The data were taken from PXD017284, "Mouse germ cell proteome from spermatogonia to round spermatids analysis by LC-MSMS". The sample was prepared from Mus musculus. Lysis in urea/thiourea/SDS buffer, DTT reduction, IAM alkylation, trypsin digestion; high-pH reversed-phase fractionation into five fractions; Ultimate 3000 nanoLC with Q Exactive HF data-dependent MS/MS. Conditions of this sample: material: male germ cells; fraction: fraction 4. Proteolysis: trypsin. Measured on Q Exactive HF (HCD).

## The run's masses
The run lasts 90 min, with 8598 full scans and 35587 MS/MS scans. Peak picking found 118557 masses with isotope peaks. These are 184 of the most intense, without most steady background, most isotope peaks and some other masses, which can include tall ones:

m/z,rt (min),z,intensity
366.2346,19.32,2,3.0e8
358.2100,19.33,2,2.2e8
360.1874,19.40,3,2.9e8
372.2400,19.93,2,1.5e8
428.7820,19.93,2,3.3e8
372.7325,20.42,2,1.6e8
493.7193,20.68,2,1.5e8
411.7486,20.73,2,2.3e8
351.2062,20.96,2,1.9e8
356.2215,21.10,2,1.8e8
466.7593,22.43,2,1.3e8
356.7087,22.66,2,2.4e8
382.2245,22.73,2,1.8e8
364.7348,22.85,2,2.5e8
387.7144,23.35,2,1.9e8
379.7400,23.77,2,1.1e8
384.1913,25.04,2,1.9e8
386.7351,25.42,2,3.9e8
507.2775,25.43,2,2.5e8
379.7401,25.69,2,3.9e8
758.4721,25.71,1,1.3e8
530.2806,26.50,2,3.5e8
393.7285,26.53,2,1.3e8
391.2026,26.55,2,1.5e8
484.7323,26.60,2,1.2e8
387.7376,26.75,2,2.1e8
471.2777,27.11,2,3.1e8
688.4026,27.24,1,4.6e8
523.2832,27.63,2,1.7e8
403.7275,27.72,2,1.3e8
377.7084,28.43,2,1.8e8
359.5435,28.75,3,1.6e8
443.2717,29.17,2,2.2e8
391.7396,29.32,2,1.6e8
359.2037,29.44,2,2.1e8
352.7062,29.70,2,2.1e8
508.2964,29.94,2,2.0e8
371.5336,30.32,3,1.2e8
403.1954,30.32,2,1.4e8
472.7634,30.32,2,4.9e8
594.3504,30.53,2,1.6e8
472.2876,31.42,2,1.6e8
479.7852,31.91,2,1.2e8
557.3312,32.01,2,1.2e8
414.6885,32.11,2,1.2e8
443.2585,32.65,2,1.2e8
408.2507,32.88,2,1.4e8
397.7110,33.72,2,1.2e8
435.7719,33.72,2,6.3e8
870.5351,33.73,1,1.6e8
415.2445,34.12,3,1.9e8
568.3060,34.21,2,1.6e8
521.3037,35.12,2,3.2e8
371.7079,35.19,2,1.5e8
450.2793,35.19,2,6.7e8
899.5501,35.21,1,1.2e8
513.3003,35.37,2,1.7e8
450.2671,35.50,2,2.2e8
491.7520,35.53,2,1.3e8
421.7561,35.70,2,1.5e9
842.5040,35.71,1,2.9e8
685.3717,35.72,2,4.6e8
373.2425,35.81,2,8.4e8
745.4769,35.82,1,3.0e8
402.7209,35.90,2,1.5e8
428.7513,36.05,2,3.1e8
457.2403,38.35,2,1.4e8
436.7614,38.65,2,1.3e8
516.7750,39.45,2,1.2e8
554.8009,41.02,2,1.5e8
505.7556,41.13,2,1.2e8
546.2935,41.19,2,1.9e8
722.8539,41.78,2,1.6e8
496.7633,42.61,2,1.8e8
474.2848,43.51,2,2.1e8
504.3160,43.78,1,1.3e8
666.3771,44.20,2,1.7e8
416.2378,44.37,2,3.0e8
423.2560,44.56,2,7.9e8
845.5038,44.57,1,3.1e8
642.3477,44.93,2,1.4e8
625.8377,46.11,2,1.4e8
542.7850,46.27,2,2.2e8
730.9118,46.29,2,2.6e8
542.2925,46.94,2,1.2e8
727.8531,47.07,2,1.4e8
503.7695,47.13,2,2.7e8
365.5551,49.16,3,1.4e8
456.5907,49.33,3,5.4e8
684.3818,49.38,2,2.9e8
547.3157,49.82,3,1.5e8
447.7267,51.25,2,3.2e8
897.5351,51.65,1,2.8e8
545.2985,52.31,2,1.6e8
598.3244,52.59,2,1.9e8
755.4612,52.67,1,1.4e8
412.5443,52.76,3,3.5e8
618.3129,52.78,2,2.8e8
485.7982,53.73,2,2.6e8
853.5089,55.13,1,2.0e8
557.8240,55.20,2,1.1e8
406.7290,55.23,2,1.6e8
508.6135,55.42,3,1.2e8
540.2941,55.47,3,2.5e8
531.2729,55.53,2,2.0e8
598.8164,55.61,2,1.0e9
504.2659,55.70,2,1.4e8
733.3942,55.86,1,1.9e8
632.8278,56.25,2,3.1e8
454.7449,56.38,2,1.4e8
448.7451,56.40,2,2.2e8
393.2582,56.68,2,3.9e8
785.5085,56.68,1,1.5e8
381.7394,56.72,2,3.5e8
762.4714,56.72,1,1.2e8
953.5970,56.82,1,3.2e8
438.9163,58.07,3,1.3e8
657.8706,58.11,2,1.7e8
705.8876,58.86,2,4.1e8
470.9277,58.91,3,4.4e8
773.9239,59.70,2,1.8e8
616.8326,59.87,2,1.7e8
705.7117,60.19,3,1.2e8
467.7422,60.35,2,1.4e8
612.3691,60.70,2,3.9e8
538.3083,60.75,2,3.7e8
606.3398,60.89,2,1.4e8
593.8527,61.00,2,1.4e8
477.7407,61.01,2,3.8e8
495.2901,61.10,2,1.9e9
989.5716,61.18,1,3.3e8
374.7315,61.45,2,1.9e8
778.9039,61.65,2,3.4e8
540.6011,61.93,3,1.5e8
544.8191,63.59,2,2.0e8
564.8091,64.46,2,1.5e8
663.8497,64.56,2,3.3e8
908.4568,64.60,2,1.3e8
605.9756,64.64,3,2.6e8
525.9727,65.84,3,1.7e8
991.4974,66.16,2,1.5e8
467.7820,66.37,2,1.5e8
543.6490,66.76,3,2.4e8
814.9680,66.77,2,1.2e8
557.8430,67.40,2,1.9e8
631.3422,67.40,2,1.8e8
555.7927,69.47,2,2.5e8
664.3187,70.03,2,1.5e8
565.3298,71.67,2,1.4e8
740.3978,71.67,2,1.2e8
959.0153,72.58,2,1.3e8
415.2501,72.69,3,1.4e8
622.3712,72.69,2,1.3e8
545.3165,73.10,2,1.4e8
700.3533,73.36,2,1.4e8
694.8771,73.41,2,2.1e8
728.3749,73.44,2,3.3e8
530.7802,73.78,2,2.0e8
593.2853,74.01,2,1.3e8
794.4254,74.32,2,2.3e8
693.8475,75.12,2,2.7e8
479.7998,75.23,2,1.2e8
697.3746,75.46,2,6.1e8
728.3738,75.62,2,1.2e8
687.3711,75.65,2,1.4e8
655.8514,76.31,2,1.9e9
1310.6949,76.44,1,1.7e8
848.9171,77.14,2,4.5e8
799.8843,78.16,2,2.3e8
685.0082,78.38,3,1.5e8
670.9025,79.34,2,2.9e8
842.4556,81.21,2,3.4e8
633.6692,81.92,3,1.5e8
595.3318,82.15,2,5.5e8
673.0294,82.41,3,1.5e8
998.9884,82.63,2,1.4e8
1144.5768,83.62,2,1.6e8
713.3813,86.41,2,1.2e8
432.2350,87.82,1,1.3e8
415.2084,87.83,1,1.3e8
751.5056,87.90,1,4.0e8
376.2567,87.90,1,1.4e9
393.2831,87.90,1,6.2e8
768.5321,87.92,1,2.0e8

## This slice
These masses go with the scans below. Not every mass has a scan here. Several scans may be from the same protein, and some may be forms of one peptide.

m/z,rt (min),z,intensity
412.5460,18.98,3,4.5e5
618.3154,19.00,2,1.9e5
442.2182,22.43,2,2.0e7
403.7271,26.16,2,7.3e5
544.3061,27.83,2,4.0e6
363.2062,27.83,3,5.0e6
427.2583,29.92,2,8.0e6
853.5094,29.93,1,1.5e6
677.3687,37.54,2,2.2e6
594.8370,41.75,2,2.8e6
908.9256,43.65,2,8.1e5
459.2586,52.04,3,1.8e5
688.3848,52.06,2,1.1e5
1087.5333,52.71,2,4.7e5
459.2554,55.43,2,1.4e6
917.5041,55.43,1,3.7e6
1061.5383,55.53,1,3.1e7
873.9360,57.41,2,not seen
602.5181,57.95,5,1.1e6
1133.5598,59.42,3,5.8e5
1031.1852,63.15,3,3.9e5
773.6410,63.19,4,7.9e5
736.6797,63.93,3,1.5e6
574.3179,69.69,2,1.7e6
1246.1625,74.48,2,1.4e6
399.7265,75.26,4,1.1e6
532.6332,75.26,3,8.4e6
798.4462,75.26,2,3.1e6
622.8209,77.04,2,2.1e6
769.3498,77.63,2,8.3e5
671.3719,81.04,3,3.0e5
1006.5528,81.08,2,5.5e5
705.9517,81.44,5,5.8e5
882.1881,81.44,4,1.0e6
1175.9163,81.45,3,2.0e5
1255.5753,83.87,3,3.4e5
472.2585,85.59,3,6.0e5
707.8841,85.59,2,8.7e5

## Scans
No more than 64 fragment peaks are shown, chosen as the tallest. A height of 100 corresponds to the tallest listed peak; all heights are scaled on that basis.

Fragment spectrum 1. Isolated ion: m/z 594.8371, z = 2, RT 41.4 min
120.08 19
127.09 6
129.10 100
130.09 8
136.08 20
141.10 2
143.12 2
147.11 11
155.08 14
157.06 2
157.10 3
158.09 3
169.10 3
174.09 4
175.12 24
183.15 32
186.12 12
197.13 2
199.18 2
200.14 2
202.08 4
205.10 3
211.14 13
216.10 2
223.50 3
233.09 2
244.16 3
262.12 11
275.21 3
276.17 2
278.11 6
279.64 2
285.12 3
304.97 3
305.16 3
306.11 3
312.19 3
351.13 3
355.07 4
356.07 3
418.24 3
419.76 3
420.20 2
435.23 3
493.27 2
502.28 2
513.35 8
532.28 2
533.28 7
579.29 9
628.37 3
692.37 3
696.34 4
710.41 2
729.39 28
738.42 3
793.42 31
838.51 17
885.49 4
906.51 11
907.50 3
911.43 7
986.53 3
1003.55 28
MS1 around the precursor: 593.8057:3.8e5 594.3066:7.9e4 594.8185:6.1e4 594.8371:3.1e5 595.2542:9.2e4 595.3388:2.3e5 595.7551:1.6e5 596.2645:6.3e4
Proposed peptide: KGEIIVSWTR
Assignment confidence: 0.90
From: CASP8-associated protein 2 (Casp8ap2, Q9WUF3)
Ion assignments: 175.12 (y1), 1003.55 (y8), 502.28 (y8²⁺), 186.12 (b2), 158.09 (y1-NH3), 986.53 (y8-NH3), 169.10 (b2-NH3), 312.19 (b6-NH3²⁺), 710.41 (b7-NH3)

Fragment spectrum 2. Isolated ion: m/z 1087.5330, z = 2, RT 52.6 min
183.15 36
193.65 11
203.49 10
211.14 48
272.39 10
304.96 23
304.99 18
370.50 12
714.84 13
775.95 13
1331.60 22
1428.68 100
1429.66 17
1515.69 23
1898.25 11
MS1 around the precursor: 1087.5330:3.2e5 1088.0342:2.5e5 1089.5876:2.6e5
Proposed peptide: IPISTFSPPSSAEQNSSATPR
Assignment confidence: 0.60
From: Activating transcription factor 7-interacting protein 1 (Atf7ip, Q7TT18), if the peptide is right
Ion assignments: 1331.60 (y13), 714.84 (y14²⁺), 1515.69 (y15), 211.14 (b2), 183.15 (a2)

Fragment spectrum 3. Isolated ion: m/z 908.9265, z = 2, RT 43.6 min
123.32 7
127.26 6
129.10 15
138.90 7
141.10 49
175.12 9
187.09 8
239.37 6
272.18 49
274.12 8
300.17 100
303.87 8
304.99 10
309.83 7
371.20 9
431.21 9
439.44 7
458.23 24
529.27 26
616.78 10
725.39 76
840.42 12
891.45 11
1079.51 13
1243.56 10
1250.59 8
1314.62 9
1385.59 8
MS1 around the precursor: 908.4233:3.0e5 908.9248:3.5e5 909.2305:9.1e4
Proposed peptide: LWMAAM[Oxidation]QQDPVASSHK picked at isotope +1
Assignment confidence: 0.99
From: Glutathione S-transferase omega-1 (Gsto1, O09131)
Ion assignments: 371.20 (y3), 458.23 (y4), 529.27 (y5), 725.39 (y7), 840.42 (y8), 1243.56 (y11), 1314.62 (y12), 300.17 (b2), 431.21 (b3), 129.10 (y1-H2O), 1079.51 (y10-NH3), 272.18 (a2), 274.12 (internal MAA)

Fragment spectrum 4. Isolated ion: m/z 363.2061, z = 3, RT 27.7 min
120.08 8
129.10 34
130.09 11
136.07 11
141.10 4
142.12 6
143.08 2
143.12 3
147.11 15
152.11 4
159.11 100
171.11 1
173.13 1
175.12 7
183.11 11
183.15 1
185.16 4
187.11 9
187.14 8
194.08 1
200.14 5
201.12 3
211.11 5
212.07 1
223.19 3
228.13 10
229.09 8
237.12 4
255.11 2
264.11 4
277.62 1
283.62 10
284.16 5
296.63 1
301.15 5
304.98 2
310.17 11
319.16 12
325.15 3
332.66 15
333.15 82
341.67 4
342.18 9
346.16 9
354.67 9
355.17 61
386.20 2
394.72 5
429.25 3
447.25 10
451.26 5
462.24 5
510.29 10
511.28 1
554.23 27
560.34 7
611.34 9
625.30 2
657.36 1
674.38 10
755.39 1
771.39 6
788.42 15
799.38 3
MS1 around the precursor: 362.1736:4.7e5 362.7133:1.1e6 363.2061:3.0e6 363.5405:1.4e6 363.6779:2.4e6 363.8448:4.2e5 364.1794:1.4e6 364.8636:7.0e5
Proposed peptide: SVLNNLKGDK
Assignment confidence: 0.99
From: General transcription factor IIE subunit 1 (Gtf2e1, Q9D0D5)
Ion assignments: 147.11 (y1), 319.16 (y3), 447.25 (y4), 560.34 (y5), 674.38 (y6), 788.42 (y7), 394.72 (y7²⁺), 451.26 (y8²⁺), 187.11 (b2), 129.10 (y1-H2O), 130.09 (y1-NH3), 301.15 (y3-H2O), 429.25 (y4-H2O), 657.36 (y6-NH3), 771.39 (y7-NH3), 386.20 (y7-NH3²⁺), 159.11 (a2), 342.18 (internal LNN)

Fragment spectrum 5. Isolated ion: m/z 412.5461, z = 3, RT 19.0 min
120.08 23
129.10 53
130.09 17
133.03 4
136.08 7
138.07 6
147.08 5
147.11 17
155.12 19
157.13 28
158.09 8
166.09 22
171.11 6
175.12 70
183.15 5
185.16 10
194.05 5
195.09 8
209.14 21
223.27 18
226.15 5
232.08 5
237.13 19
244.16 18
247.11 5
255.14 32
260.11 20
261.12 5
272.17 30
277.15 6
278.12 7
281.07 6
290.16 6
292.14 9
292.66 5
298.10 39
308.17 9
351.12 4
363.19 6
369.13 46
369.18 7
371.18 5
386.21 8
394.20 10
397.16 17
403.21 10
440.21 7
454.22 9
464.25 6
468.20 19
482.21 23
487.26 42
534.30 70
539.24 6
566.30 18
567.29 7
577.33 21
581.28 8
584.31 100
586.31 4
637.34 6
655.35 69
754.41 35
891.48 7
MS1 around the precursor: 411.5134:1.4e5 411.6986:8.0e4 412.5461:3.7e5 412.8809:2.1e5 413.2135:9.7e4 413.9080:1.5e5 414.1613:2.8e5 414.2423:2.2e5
Proposed peptide: LAC[Carbamidomethyl]HVAPTNPR
Assignment confidence: 0.99
From: DNA replication licensing factor MCM6 (Mcm6, P97311)
Ion assignments: 175.12 (y1), 272.17 (y2), 386.21 (y3), 487.26 (y4), 584.31 (y5), 292.66 (y5²⁺), 655.35 (y6), 754.41 (y7), 891.48 (y8), 482.21 (b4), 581.28 (b5), 158.09 (y1-NH3), 255.14 (y2-NH3), 369.18 (y3-NH3), 566.30 (y5-H2O), 567.29 (y5-NH3), 637.34 (y6-H2O), 157.13 (a2), 454.22 (a4), 171.11 (internal VA), 209.14 (internal HV-CO), 232.08 (internal AC[Carbamidomethyl]), 237.13 (internal HV), 298.10 (internal C[Carbamidomethyl]H), 308.17 (internal HVA), 369.13 (internal AC[Carbamidomethyl]H), 397.16 (internal C[Carbamidomethyl]HV), 468.20 (internal AC[Carbamidomethyl]HV)

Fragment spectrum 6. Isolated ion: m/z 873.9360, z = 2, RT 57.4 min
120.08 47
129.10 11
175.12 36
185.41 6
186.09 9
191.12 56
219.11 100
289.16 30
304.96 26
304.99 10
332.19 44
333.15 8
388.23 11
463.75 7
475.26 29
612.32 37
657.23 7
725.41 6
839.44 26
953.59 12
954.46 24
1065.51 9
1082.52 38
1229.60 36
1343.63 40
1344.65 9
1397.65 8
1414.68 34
Proposed peptide: AFIANFQDNLHSVNR picked at isotope +1
Assignment confidence: 0.99
From: Mediator of RNA polymerase II transcription subunit 27 (Med27, Q9DB40)
Ion assignments: 175.12 (y1), 289.16 (y2), 388.23 (y3), 475.26 (y4), 612.32 (y5), 725.41 (y6), 839.44 (y7), 954.46 (y8), 1082.52 (y9), 1229.60 (y10), 1343.63 (y11), 1414.68 (y12), 219.11 (b2), 332.19 (b3), 1065.51 (y9-NH3), 1397.65 (y12-NH3), 191.12 (a2), 186.09 (internal AN), 333.15 (internal ANF), 120.08 (Imm-F)

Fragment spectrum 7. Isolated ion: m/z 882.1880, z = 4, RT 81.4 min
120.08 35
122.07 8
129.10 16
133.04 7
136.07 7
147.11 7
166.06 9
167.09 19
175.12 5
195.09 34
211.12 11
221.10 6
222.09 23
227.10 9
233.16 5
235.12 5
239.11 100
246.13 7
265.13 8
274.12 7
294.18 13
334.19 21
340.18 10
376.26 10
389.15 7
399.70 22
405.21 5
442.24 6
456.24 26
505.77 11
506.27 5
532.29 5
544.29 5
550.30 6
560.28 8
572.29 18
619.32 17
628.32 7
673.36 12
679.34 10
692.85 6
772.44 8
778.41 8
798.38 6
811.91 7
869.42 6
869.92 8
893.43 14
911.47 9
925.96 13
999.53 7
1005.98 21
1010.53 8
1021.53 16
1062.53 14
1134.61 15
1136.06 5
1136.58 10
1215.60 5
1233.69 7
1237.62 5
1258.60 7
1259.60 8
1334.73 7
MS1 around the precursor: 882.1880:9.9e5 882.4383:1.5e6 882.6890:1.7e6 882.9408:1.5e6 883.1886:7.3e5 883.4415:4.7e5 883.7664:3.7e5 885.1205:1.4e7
Proposed peptide: THPVHPELVSGTFLC[Carbamidomethyl]LDC[Carbamidomethyl]QTVIKDVEQQFK
Assignment confidence: 0.99
From: DNA replication licensing factor MCM6 (Mcm6, P97311)
Ion assignments: 147.11 (y1), 294.18 (y2), 550.30 (y4), 679.34 (y5), 778.41 (y6), 893.43 (y7), 1021.53 (y8), 1134.61 (y9), 1233.69 (y10), 1334.73 (y11), 811.91 (y13²⁺), 869.42 (y14²⁺), 925.96 (y15²⁺), 1005.98 (y16²⁺), 1062.53 (y17²⁺), 1136.06 (y18²⁺), 1258.60 (y21²⁺), 239.11 (b2), 572.29 (b5), 798.38 (b7), 399.70 (b7²⁺), 911.47 (b8), 456.24 (b8²⁺), 1010.53 (b9), 505.77 (b9²⁺), 628.32 (b12²⁺), 129.10 (y1-H2O), 405.21 (y3-NH3), 532.29 (y4-H2O), 221.10 (b2-H2O), 1136.58 (b11-H2O), 1237.62 (b12-H2O), 619.32 (b12-H2O²⁺), 692.85 (b13-H2O²⁺), 211.12 (a2), 544.29 (a5), 227.10 (internal PE), 235.12 (internal HP), 274.12 (internal LC[Carbamidomethyl]), 334.19 (internal HPV), 340.18 (internal PEL), 389.15 (internal C[Carbamidomethyl]LD), 560.28 (internal PVHPE), 673.36 (internal PVHPEL), 120.08 (Imm-F), 133.04 (Imm-C(cam)), 869.92 (y14²⁺ isotope)

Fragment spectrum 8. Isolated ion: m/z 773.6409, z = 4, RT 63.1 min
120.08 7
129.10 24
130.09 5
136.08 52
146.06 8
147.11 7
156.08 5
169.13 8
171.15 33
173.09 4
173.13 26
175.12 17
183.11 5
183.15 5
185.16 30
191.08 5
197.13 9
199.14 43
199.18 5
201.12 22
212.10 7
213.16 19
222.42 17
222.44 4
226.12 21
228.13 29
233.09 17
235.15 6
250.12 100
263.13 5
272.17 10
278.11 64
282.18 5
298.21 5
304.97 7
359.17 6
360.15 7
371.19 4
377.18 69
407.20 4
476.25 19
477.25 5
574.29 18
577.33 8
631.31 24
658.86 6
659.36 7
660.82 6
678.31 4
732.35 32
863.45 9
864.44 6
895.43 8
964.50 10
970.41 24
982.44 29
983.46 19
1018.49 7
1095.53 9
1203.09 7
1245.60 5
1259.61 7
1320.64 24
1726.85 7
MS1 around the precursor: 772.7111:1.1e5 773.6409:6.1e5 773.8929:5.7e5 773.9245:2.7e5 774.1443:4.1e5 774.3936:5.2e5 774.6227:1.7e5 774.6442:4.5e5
Proposed peptide: NYVVVLSDGPALHPAHTPQISYTGPSASGR
Assignment confidence: 0.90
From: Cytoplasmic protein NCK2 (Nck2, O55033)
Ion assignments: 175.12 (y1), 477.25 (y5), 574.29 (y6), 631.31 (y7), 732.35 (y8), 895.43 (y9), 982.44 (y10), 1095.53 (y11), 1320.64 (y13), 660.82 (y13²⁺), 1726.85 (y17), 278.11 (b2), 377.18 (b3), 476.25 (b4), 359.17 (b3-H2O), 360.15 (b3-NH3), 250.12 (a2), 171.15 (internal VV-CO), 173.13 (internal LS-CO), 183.11 (internal LS-H2O), 185.16 (internal VL-CO), 199.14 (internal VV), 201.12 (internal LS), 213.16 (internal VL), 226.12 (internal PQ), 282.18 (internal PAL), 298.21 (internal VVV), 407.20 (internal PAHT), 136.08 (Imm-Y)

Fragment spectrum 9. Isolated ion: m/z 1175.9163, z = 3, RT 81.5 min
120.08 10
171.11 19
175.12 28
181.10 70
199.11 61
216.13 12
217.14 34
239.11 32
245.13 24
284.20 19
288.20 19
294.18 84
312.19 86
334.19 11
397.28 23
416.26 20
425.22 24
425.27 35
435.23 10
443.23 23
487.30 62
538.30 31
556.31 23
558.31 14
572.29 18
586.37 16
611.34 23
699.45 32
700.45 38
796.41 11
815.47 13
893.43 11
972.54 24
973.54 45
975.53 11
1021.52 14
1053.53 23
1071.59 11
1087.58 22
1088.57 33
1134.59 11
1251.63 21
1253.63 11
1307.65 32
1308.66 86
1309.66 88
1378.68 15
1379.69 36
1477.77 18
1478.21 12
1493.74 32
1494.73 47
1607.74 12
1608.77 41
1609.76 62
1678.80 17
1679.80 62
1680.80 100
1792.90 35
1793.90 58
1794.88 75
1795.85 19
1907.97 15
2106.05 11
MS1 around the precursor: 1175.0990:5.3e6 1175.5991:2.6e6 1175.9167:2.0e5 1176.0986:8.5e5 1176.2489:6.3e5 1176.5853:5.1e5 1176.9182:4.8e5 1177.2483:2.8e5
Same neutral mass as scan 7, at another charge and at about the same time. The peaks in common include scan 7's b2, b5, y2, y7, y8 and y9.
Proposed peptide: THPVHPELVSGTFLC[Carbamidomethyl]LDC[Carbamidomethyl]QTVIKDVEQQFK
Assignment confidence: 0.60
From: DNA replication licensing factor MCM6 (Mcm6, P97311), if the peptide is right
Ion assignments: 294.18 (y2), 893.43 (y7), 1021.52 (y8), 1134.59 (y9), 239.11 (b2), 435.23 (b4), 572.29 (b5), 2106.05 (y17-H2O), 1053.53 (y17-H2O²⁺), 1308.66 (b23-NH3²⁺), 120.08 (Imm-F)

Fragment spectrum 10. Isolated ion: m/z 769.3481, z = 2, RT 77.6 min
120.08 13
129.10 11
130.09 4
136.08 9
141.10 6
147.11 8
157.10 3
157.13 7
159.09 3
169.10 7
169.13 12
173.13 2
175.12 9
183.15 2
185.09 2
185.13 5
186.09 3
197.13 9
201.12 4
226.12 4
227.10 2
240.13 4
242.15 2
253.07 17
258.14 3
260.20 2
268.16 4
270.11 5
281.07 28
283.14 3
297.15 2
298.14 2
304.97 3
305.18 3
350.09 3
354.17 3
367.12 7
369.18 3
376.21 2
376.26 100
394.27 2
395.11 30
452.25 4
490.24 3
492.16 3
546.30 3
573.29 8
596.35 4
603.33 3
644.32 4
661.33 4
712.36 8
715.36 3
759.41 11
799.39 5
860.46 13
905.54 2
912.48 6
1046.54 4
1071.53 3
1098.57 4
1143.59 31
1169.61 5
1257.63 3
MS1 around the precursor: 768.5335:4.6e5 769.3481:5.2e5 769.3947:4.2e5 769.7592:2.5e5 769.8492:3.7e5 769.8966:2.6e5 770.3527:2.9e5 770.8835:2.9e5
Proposed peptide: C[Pyro-carbamidomethyl]HNPWTGVLWER
Assignment confidence: 0.75
From: Integrator complex assembly factor BRAT1 (Brat1, Q8C3R1), if the peptide is right
Ion assignments: 175.12 (y1), 490.24 (y3), 603.33 (y4), 759.41 (y6), 860.46 (y7), 1046.54 (y8), 1143.59 (y9), 1257.63 (y10), 281.07 (b2), 395.11 (b3), 492.16 (b4), 253.07 (a2), 367.12 (a3), 240.13 (internal TGV-H2O), 258.14 (internal TGV), 159.09 (Imm-W)

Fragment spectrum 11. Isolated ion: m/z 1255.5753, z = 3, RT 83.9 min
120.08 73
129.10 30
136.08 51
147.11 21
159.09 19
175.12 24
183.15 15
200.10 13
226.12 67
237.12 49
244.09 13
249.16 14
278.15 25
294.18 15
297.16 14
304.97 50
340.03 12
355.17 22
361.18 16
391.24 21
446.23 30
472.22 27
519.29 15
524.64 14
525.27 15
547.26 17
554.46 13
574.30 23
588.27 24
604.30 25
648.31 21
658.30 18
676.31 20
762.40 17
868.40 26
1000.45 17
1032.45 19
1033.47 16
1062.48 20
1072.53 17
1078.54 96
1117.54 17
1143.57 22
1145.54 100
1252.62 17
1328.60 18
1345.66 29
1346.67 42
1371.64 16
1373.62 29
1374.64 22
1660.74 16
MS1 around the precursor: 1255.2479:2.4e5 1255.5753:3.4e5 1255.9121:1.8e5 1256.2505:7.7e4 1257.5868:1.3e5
Proposed peptide: TYGPAWIAYGHSFAVESEHDQAMAAYFTAAQLMK picked at isotope +2
Assignment confidence: 0.50
Lower-ranked matches: TYGPAWIAYGHSFAVESEHDQ[Deamidated]AMAAYFTAAQLMK picked at isotope +1 - 0.10
A deamidated peptide is hard to tell from a heavier isotope of the unmodified one.
From: Cell division cycle protein 16 homolog (Cdc16, Q8R349), if the peptide is right
Ion assignments for the leading candidate: 147.11 (y1), 278.15 (y2), 391.24 (y3), 519.29 (y4), 762.40 (y7), 1072.53 (y9), 1143.57 (y10), 1345.66 (y12), 676.31 (b6), 129.10 (y1-H2O), 446.23 (y8-H2O²⁺), 1062.48 (y19-H2O²⁺), 472.22 (b5-H2O), 658.30 (b6-H2O), 237.12 (a2), 648.31 (a6), 226.12 (internal GPA), 355.17 (internal PAW), 120.08 (Imm-F), 136.08 (Imm-Y), 159.09 (Imm-W), 1346.67 (y12 isotope)

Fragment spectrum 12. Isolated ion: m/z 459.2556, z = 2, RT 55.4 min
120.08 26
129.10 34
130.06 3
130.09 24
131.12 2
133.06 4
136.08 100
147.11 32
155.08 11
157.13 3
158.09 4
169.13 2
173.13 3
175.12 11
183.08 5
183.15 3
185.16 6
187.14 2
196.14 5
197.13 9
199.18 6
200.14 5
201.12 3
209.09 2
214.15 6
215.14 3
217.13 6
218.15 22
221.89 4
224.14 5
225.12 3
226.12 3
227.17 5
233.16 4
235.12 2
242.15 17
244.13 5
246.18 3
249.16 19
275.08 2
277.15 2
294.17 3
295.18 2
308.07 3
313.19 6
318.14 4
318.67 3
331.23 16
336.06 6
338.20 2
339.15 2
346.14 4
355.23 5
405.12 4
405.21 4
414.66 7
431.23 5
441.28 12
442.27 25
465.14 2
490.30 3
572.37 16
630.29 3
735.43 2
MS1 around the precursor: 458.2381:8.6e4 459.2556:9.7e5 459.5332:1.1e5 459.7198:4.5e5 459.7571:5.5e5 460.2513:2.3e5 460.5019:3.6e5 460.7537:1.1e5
Proposed peptide: [Gln->pyro-Glu]-QAYIQLAK
Assignment confidence: 0.99
From: Transcription factor A, mitochondrial (Tfam, P40630)
Ion assignments: 147.11 (y1), 218.15 (y2), 331.23 (y3), 572.37 (y5), 735.43 (y6), 183.08 (b2), 346.14 (b3), 129.10 (y1-H2O), 130.09 (y1-NH3), 200.14 (y2-H2O), 201.12 (y2-NH3), 441.28 (y4-H2O), 442.27 (y4-NH3), 155.08 (a2), 318.14 (a3), 214.15 (internal IQ-CO), 242.15 (internal IQ), 249.16 (internal YI-CO), 277.15 (internal YI), 313.19 (internal QLA), 355.23 (internal IQL), 405.21 (internal YIQ), 136.08 (Imm-Y)

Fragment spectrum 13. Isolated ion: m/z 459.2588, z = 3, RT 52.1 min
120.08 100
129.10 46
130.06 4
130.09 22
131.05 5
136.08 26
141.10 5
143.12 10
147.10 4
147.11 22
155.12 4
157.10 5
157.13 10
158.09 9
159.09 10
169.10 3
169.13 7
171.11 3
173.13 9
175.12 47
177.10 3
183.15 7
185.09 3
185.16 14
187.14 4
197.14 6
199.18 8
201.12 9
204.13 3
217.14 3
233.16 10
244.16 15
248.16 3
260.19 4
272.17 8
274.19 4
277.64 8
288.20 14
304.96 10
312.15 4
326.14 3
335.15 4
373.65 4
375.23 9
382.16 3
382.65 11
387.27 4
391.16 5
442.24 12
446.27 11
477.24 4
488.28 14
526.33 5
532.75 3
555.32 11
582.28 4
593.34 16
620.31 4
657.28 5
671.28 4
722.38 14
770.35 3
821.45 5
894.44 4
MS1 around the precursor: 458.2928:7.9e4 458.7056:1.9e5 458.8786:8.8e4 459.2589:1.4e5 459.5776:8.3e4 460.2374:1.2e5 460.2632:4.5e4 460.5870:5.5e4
Proposed peptide: KAGNAIVEFATVR
Assignment confidence: 0.99
From: DnaJ homolog subfamily C member 17 (Dnajc17, Q91WT4)
Ion assignments: 175.12 (y1), 274.19 (y2), 375.23 (y3), 446.27 (y4), 593.34 (y5), 722.38 (y6), 821.45 (y7), 442.24 (b5), 555.32 (b6), 158.09 (y1-NH3), 120.08 (b3-H2O²⁺), 177.10 (b4-H2O²⁺)

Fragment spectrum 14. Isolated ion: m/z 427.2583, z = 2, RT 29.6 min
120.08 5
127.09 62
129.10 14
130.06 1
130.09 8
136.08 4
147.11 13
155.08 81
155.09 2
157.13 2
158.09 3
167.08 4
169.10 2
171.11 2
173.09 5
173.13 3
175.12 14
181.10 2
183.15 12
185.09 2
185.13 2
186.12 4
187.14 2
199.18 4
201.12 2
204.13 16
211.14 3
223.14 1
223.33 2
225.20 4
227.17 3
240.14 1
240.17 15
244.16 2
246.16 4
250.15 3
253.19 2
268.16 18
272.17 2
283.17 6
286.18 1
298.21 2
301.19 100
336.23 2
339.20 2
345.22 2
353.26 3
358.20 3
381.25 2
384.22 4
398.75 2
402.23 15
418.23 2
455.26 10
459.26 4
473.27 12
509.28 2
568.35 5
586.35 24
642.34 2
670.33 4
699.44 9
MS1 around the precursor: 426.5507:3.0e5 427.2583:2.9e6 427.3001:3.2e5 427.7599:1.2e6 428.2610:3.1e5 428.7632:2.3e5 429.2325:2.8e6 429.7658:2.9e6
Proposed peptide: GPILATPGK
Assignment confidence: 0.99
From: Treacle protein (Tcof1, O08784)
Ion assignments: 147.11 (y1), 204.13 (y2), 301.19 (y3), 402.23 (y4), 473.27 (y5), 586.35 (y6), 398.75 (y8²⁺), 155.08 (b2), 268.16 (b3), 381.25 (b4), 129.10 (y1-H2O), 130.09 (y1-NH3), 186.12 (y2-H2O), 283.17 (y3-H2O), 384.22 (y4-H2O), 455.26 (y5-H2O), 568.35 (y6-H2O), 250.15 (b3-H2O), 127.09 (a2), 240.17 (a3), 157.13 (internal LA-CO), 173.09 (internal AT), 183.15 (internal PI-CO), 185.13 (internal LA), 199.18 (internal IL-CO), 211.14 (internal PI), 227.17 (internal IL), 286.18 (internal LAT), 298.21 (internal ILA)

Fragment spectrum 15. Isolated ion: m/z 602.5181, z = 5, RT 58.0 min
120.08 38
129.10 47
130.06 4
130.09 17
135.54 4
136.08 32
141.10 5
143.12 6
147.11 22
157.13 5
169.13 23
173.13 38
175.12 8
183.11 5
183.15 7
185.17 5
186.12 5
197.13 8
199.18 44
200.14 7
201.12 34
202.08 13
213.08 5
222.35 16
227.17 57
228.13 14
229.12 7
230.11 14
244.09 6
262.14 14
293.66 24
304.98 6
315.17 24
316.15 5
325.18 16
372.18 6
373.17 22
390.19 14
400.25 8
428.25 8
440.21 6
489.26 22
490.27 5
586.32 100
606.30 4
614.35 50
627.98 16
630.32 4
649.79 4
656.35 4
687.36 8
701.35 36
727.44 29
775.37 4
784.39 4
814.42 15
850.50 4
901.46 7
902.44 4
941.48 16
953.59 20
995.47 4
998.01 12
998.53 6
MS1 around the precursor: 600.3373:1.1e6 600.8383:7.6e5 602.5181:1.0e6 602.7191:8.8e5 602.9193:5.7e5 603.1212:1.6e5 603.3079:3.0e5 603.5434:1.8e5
Proposed peptide: LSNLVGKPSENHPLHNSGLLSLDPVQDK
Assignment confidence: 0.99
From: Mediator of RNA polymerase II transcription subunit 27 (Med27, Q9DB40)
Ion assignments: 147.11 (y1), 262.14 (y2), 390.19 (y3), 489.26 (y4), 586.32 (y5), 293.66 (y5²⁺), 701.35 (y6), 814.42 (y7), 901.46 (y8), 201.12 (b2), 315.17 (b3), 428.25 (b4), 687.36 (b13²⁺), 941.48 (b18²⁺), 627.98 (b18³⁺), 998.01 (b19²⁺), 129.10 (y1-H2O), 130.09 (y1-NH3), 372.18 (y3-H2O), 373.17 (y3-NH3), 183.11 (b2-H2O), 630.32 (b12-NH3²⁺), 173.13 (a2), 400.25 (a4), 169.13 (internal PV-CO), 186.12 (internal GK), 197.13 (internal PV), 199.18 (internal LL-CO), 200.14 (internal NL-CO), 202.08 (internal SN), 213.08 (internal DP), 227.17 (internal LL), 228.13 (internal NL), 229.12 (internal LD), 244.09 (internal EN), 325.18 (internal PVQ), 440.21 (internal DPVQ), 606.30 (internal PLHNSG)

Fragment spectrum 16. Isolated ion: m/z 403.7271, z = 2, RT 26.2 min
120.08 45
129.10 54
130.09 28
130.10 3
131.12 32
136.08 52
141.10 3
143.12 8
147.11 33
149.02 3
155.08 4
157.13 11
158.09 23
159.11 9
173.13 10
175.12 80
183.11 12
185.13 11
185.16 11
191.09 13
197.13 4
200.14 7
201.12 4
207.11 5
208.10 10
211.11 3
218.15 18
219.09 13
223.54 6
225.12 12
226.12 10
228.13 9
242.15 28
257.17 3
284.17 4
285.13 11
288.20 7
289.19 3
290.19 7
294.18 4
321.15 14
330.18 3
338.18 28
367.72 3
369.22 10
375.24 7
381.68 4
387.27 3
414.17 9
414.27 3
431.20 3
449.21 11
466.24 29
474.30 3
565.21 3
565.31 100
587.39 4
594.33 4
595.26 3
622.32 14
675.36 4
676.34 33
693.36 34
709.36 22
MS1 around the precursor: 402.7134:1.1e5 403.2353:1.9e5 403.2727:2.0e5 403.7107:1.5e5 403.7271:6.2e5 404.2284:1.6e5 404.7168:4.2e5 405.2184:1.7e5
Proposed peptide: LQVAGYR
Assignment confidence: 0.45
Lower-ranked matches: QLVAGYR - 0.30
These differ by one swap of neighbours.
Ion assignments for the leading candidate: 175.12 (y1), 338.18 (y2), 466.24 (y4), 565.31 (y5), 693.36 (y6), 242.15 (b2), 158.09 (y1-NH3), 321.15 (y2-NH3), 449.21 (y4-NH3), 676.34 (y6-NH3), 225.12 (b2-NH3), 200.14 (internal QV-CO), 228.13 (internal QV), 136.08 (Imm-Y)

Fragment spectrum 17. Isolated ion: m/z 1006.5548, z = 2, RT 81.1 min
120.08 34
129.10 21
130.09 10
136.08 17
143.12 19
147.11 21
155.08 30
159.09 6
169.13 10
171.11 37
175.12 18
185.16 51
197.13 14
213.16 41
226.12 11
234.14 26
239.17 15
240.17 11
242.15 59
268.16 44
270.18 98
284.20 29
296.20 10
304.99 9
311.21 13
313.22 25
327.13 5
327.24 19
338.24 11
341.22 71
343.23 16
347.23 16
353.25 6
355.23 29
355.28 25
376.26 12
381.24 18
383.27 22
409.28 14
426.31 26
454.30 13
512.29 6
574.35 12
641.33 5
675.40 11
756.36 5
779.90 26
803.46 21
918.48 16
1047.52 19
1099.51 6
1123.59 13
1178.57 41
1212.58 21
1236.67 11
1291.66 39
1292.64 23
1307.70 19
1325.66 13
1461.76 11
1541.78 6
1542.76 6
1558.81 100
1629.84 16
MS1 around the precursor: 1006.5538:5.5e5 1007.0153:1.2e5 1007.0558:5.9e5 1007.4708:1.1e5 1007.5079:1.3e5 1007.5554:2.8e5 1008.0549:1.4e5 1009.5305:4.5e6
Proposed peptide: VIGLAPGILMEDQTNLLSK
Assignment confidence: 0.99
From: AP-5 complex subunit zeta-1 (Ap5z1, Q3U829)
Ion assignments: 147.11 (y1), 234.14 (y2), 347.23 (y3), 574.35 (y5), 675.40 (y6), 803.46 (y7), 918.48 (y8), 1047.52 (y9), 1178.57 (y10), 1291.66 (y11), 1461.76 (y13), 1558.81 (y14), 779.90 (y14²⁺), 1629.84 (y15), 213.16 (b2), 270.18 (b3), 383.27 (b4), 454.30 (b5), 129.10 (y1-H2O), 130.09 (y1-NH3), 1541.78 (y14-NH3), 185.16 (a2), 426.31 (a5), 143.12 (internal IG-CO), 155.08 (internal PG), 171.11 (internal IG), 226.12 (internal APG), 242.15 (internal GLA), 268.16 (internal PGI), 284.20 (internal IGL), 341.22 (internal NLL), 512.29 (internal PGILM), 641.33 (internal PGILME)

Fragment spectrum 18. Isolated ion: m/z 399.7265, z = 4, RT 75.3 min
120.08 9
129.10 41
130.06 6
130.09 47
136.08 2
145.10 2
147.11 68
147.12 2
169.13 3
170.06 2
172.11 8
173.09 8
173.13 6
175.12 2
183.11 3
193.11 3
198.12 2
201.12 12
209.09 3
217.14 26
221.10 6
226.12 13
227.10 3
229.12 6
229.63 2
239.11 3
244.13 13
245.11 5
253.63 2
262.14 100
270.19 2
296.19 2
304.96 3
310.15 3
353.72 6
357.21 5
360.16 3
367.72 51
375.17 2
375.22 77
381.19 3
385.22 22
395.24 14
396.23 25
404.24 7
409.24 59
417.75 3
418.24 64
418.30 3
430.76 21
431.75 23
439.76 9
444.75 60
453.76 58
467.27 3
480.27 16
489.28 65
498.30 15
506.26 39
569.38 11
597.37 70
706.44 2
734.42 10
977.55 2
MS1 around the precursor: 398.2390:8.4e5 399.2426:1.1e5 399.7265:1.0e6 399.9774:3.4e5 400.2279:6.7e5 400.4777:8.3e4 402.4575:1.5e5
Proposed peptide: RLDLVHTAALMLDK
Assignment confidence: 0.99
From: U5 small nuclear ribonucleoprotein 200 kDa helicase (Snrnp200, Q6P4T2)
Ion assignments: 147.11 (y1), 262.14 (y2), 375.22 (y3), 506.26 (y4), 253.63 (y4²⁺), 270.19 (b2), 385.22 (b3), 498.30 (b4), 597.37 (b5), 734.42 (b6), 367.72 (b6²⁺), 418.24 (b7²⁺), 453.76 (b8²⁺), 977.55 (b9), 489.28 (b9²⁺), 129.10 (y1-H2O), 130.09 (y1-NH3), 244.13 (y2-H2O), 357.21 (y3-H2O), 409.24 (b7-H2O²⁺), 444.75 (b8-H2O²⁺), 480.27 (b9-H2O²⁺), 569.38 (a5), 706.44 (a6), 145.10 (internal TA-CO), 173.09 (internal TA), 201.12 (internal LD-CO), 221.10 (internal HT-H2O), 229.12 (internal LD), 239.11 (internal HT), 310.15 (internal HTA), 360.16 (internal MLD), 381.19 (internal HTAA)

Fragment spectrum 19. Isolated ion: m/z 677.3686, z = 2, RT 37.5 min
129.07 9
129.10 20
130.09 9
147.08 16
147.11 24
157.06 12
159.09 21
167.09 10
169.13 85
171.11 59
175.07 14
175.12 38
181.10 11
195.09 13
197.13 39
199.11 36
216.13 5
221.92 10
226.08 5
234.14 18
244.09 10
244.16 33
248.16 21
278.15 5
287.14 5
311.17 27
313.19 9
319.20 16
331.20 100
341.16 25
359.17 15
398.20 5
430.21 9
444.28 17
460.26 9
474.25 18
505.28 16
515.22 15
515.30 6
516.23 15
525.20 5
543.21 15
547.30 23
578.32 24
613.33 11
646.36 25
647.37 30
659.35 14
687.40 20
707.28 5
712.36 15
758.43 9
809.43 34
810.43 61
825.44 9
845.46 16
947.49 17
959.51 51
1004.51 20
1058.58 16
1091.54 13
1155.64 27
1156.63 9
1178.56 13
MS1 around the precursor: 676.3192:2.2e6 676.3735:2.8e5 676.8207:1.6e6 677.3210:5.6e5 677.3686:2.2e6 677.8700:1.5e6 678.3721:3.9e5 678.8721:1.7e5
Proposed peptide: PTPVNSATAALPSK
Assignment confidence: 0.99
From: Treacle protein (Tcof1, O08784)
Ion assignments: 147.11 (y1), 234.14 (y2), 331.20 (y3), 444.28 (y4), 687.40 (y7), 758.43 (y8), 845.46 (y9), 959.51 (y10), 1058.58 (y11), 1155.64 (y12), 578.32 (y12²⁺), 199.11 (b2), 129.10 (y1-H2O), 130.09 (y1-NH3), 216.13 (y2-H2O), 313.19 (y3-H2O), 181.10 (b2-H2O), 278.15 (b3-H2O), 171.11 (a2), 311.17 (internal PVN), 398.20 (internal PVNS)

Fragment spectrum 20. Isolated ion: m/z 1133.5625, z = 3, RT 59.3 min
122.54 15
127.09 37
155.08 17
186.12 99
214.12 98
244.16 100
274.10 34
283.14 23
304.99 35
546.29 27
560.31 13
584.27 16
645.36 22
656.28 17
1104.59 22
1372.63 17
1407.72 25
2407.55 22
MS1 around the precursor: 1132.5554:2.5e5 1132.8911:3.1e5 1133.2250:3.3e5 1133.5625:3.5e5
Proposed peptide: NVSEGPPPSFQTPVNTVSSASHATSTAVVSSQPK picked at isotope +3
Assignment confidence: 0.60
From: Activating transcription factor 7-interacting protein 1 (Atf7ip, Q7TT18), if the peptide is right
Ion assignments: 244.16 (y2), 546.29 (y5), 645.36 (y6), 1104.59 (y11), 214.12 (b2), 584.27 (b6), 283.14 (b3-H2O), 186.12 (a2), 127.09 (internal GP-CO), 155.08 (internal GP), 274.10 (internal SEG)

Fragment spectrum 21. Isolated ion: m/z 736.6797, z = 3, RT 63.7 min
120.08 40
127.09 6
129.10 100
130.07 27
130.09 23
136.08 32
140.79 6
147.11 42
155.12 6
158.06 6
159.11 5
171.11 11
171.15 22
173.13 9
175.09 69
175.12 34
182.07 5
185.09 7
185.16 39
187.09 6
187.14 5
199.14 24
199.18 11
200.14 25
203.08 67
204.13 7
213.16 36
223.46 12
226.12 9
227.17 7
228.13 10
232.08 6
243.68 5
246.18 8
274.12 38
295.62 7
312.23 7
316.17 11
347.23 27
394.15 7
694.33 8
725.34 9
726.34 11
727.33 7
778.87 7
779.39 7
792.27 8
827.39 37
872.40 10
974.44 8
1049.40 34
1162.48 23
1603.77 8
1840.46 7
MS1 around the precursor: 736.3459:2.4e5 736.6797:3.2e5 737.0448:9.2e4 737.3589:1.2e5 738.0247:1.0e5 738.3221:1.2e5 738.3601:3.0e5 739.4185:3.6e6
Proposed peptide: unidentified

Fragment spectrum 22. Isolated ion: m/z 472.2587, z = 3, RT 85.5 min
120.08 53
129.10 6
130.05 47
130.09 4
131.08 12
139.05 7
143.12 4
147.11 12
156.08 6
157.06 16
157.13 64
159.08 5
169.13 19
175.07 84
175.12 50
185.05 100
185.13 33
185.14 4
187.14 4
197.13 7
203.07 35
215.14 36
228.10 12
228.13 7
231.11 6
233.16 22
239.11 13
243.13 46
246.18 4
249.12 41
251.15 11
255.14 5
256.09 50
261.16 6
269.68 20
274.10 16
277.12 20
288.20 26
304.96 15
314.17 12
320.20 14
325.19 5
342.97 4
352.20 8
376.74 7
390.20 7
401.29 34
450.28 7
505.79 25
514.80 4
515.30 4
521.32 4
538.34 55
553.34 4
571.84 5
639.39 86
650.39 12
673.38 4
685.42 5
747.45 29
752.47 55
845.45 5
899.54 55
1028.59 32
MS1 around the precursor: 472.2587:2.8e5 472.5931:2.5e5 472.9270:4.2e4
Proposed peptide: DSALEFLTHLIR
Assignment confidence: 0.99
From: Integrator complex assembly factor BRAT1 (Brat1, Q8C3R1)
Ion assignments: 175.12 (y1), 288.20 (y2), 401.29 (y3), 538.34 (y4), 269.68 (y4²⁺), 639.39 (y5), 320.20 (y5²⁺), 752.47 (y6), 376.74 (y6²⁺), 899.54 (y7), 450.28 (y7²⁺), 1028.59 (y8), 514.80 (y8²⁺), 203.07 (b2), 274.10 (b3), 521.32 (y4-NH3), 505.79 (y8-H2O²⁺), 185.05 (b2-H2O), 256.09 (b3-H2O), 175.07 (a2), 131.08 (internal SA-CO), 157.13 (internal AL-CO), 159.08 (internal SA), 185.13 (internal AL), 187.14 (internal LT-CO), 197.13 (internal LT-H2O), 215.14 (internal LT), 233.16 (internal FL-CO), 239.11 (internal TH), 243.13 (internal LE), 249.12 (internal EF-CO), 251.15 (internal HL), 261.16 (internal FL), 277.12 (internal EF), 314.17 (internal ALE), 352.20 (internal LTH), 390.20 (internal LEF), 120.08 (Imm-F), 515.30 (y8²⁺ isotope)

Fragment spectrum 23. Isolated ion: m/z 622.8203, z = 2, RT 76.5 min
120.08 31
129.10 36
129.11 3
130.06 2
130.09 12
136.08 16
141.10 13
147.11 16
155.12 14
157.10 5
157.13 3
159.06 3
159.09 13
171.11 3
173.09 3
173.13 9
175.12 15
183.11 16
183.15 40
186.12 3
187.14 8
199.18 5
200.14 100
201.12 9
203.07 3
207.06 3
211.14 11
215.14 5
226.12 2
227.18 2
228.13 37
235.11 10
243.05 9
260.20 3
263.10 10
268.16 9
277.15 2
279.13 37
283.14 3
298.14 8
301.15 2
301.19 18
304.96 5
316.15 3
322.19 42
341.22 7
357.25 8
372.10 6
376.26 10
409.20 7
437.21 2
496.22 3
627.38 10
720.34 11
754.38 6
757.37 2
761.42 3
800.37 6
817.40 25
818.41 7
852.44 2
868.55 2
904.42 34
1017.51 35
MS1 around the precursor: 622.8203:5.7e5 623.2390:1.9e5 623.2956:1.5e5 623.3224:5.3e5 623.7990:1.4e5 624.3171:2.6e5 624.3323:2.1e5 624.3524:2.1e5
Proposed peptide: NIISPPWDFR
Assignment confidence: 0.99
From: Cell division cycle protein 16 homolog (Cdc16, Q8R349)
Ion assignments: 175.12 (y1), 322.19 (y2), 437.21 (y3), 720.34 (y5), 817.40 (y6), 409.20 (y6²⁺), 904.42 (y7), 1017.51 (y8), 228.13 (b2), 341.22 (b3), 800.37 (y6-NH3), 200.14 (a2), 173.13 (internal IS-CO), 183.11 (internal IS-H2O), 199.18 (internal II-CO), 201.12 (internal IS), 227.18 (internal II), 235.11 (internal DF-CO), 263.10 (internal DF), 496.22 (internal PPWD), 120.08 (Imm-F), 129.11 (Imm-R), 159.09 (Imm-W)

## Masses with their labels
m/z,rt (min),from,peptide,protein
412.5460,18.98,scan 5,LAC[Carbamidomethyl]HVAPTNPR,Mcm6
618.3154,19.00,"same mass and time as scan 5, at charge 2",LAC[Carbamidomethyl]HVAPTNPR,Mcm6
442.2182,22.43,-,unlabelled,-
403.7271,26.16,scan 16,LQVAGYR (only a guess),-
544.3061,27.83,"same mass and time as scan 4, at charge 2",SVLNNLKGDK,Gtf2e1
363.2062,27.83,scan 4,SVLNNLKGDK,Gtf2e1
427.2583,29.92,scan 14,GPILATPGK,Tcof1
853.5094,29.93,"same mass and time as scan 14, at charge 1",GPILATPGK,Tcof1
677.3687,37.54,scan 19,PTPVNSATAALPSK,Tcof1
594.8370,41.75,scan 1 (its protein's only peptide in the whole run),KGEIIVSWTR,Casp8ap2 (rests on one peptide)
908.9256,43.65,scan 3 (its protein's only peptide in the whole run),LWMAAM[Oxidation]QQDPVASSHK picked at isotope +1,Gsto1 (rests on one peptide)
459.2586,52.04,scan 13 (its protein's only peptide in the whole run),KAGNAIVEFATVR,Dnajc17 (rests on one peptide)
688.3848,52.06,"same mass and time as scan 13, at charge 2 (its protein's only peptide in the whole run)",KAGNAIVEFATVR,Dnajc17 (rests on one peptide)
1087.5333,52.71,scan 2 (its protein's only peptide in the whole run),IPISTFSPPSSAEQNSSATPR (uncertain),"Atf7ip, if the peptide is right (rests on one peptide)"
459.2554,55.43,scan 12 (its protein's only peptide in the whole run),[Gln->pyro-Glu]-QAYIQLAK,Tfam (rests on one peptide)
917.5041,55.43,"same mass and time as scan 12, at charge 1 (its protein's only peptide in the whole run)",[Gln->pyro-Glu]-QAYIQLAK,Tfam (rests on one peptide)
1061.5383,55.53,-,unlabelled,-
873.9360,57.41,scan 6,AFIANFQDNLHSVNR picked at isotope +1,Med27
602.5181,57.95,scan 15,LSNLVGKPSENHPLHNSGLLSLDPVQDK,Med27
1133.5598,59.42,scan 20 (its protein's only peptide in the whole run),NVSEGPPPSFQTPVNTVSSASHATSTAVVSSQPK picked at isotope +3 (uncertain),"Atf7ip, if the peptide is right (rests on one peptide)"
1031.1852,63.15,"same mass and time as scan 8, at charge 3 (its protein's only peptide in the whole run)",NYVVVLSDGPALHPAHTPQISYTGPSASGR,Nck2 (rests on one peptide)
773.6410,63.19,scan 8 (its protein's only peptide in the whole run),NYVVVLSDGPALHPAHTPQISYTGPSASGR,Nck2 (rests on one peptide)
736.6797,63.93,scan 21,unlabelled,-
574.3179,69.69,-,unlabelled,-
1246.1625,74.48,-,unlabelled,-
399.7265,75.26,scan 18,RLDLVHTAALMLDK,Snrnp200
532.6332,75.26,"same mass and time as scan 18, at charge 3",RLDLVHTAALMLDK,Snrnp200
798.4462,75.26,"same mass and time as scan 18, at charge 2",RLDLVHTAALMLDK,Snrnp200
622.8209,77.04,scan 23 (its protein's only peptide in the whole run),NIISPPWDFR,Cdc16 (rests on one peptide)
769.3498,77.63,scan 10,C[Pyro-carbamidomethyl]HNPWTGVLWER (uncertain),"Brat1, if the peptide is right"
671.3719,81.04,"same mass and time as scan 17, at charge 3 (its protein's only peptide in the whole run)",VIGLAPGILMEDQTNLLSK,Ap5z1 (rests on one peptide)
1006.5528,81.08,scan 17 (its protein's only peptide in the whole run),VIGLAPGILMEDQTNLLSK,Ap5z1 (rests on one peptide)
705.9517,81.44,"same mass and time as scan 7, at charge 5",THPVHPELVSGTFLC[Carbamidomethyl]LDC[Carbamidomethyl]QTVIKDVEQQFK,Mcm6
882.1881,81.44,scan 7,THPVHPELVSGTFLC[Carbamidomethyl]LDC[Carbamidomethyl]QTVIKDVEQQFK,Mcm6
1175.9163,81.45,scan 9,THPVHPELVSGTFLC[Carbamidomethyl]LDC[Carbamidomethyl]QTVIKDVEQQFK (uncertain),"Mcm6, if the peptide is right"
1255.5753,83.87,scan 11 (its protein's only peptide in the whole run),TYGPAWIAYGHSFAVESEHDQAMAAYFTAAQLMK picked at isotope +2 (uncertain),"Cdc16, if the peptide is right (rests on one peptide)"
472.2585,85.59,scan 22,DSALEFLTHLIR,Brat1
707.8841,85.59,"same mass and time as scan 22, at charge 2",DSALEFLTHLIR,Brat1

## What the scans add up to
- Scans 5 and 7: 2 peptides of DNA replication licensing factor MCM6 (Mcm6, P97311). These scans cover residues 144-173 and 299-309 of its 821 residues. Scan 9 may belong here too.
- Scans 6 and 15: 2 peptides of Mediator of RNA polymerase II transcription subunit 27 (Med27, Q9DB40). These scans cover residues 51-65 and 73-100 of its 311 residues.
- Scans 14 and 19: 2 peptides of Treacle protein (Tcof1, O08784). These scans cover residues 107-120 and 319-327 of its 1320 residues.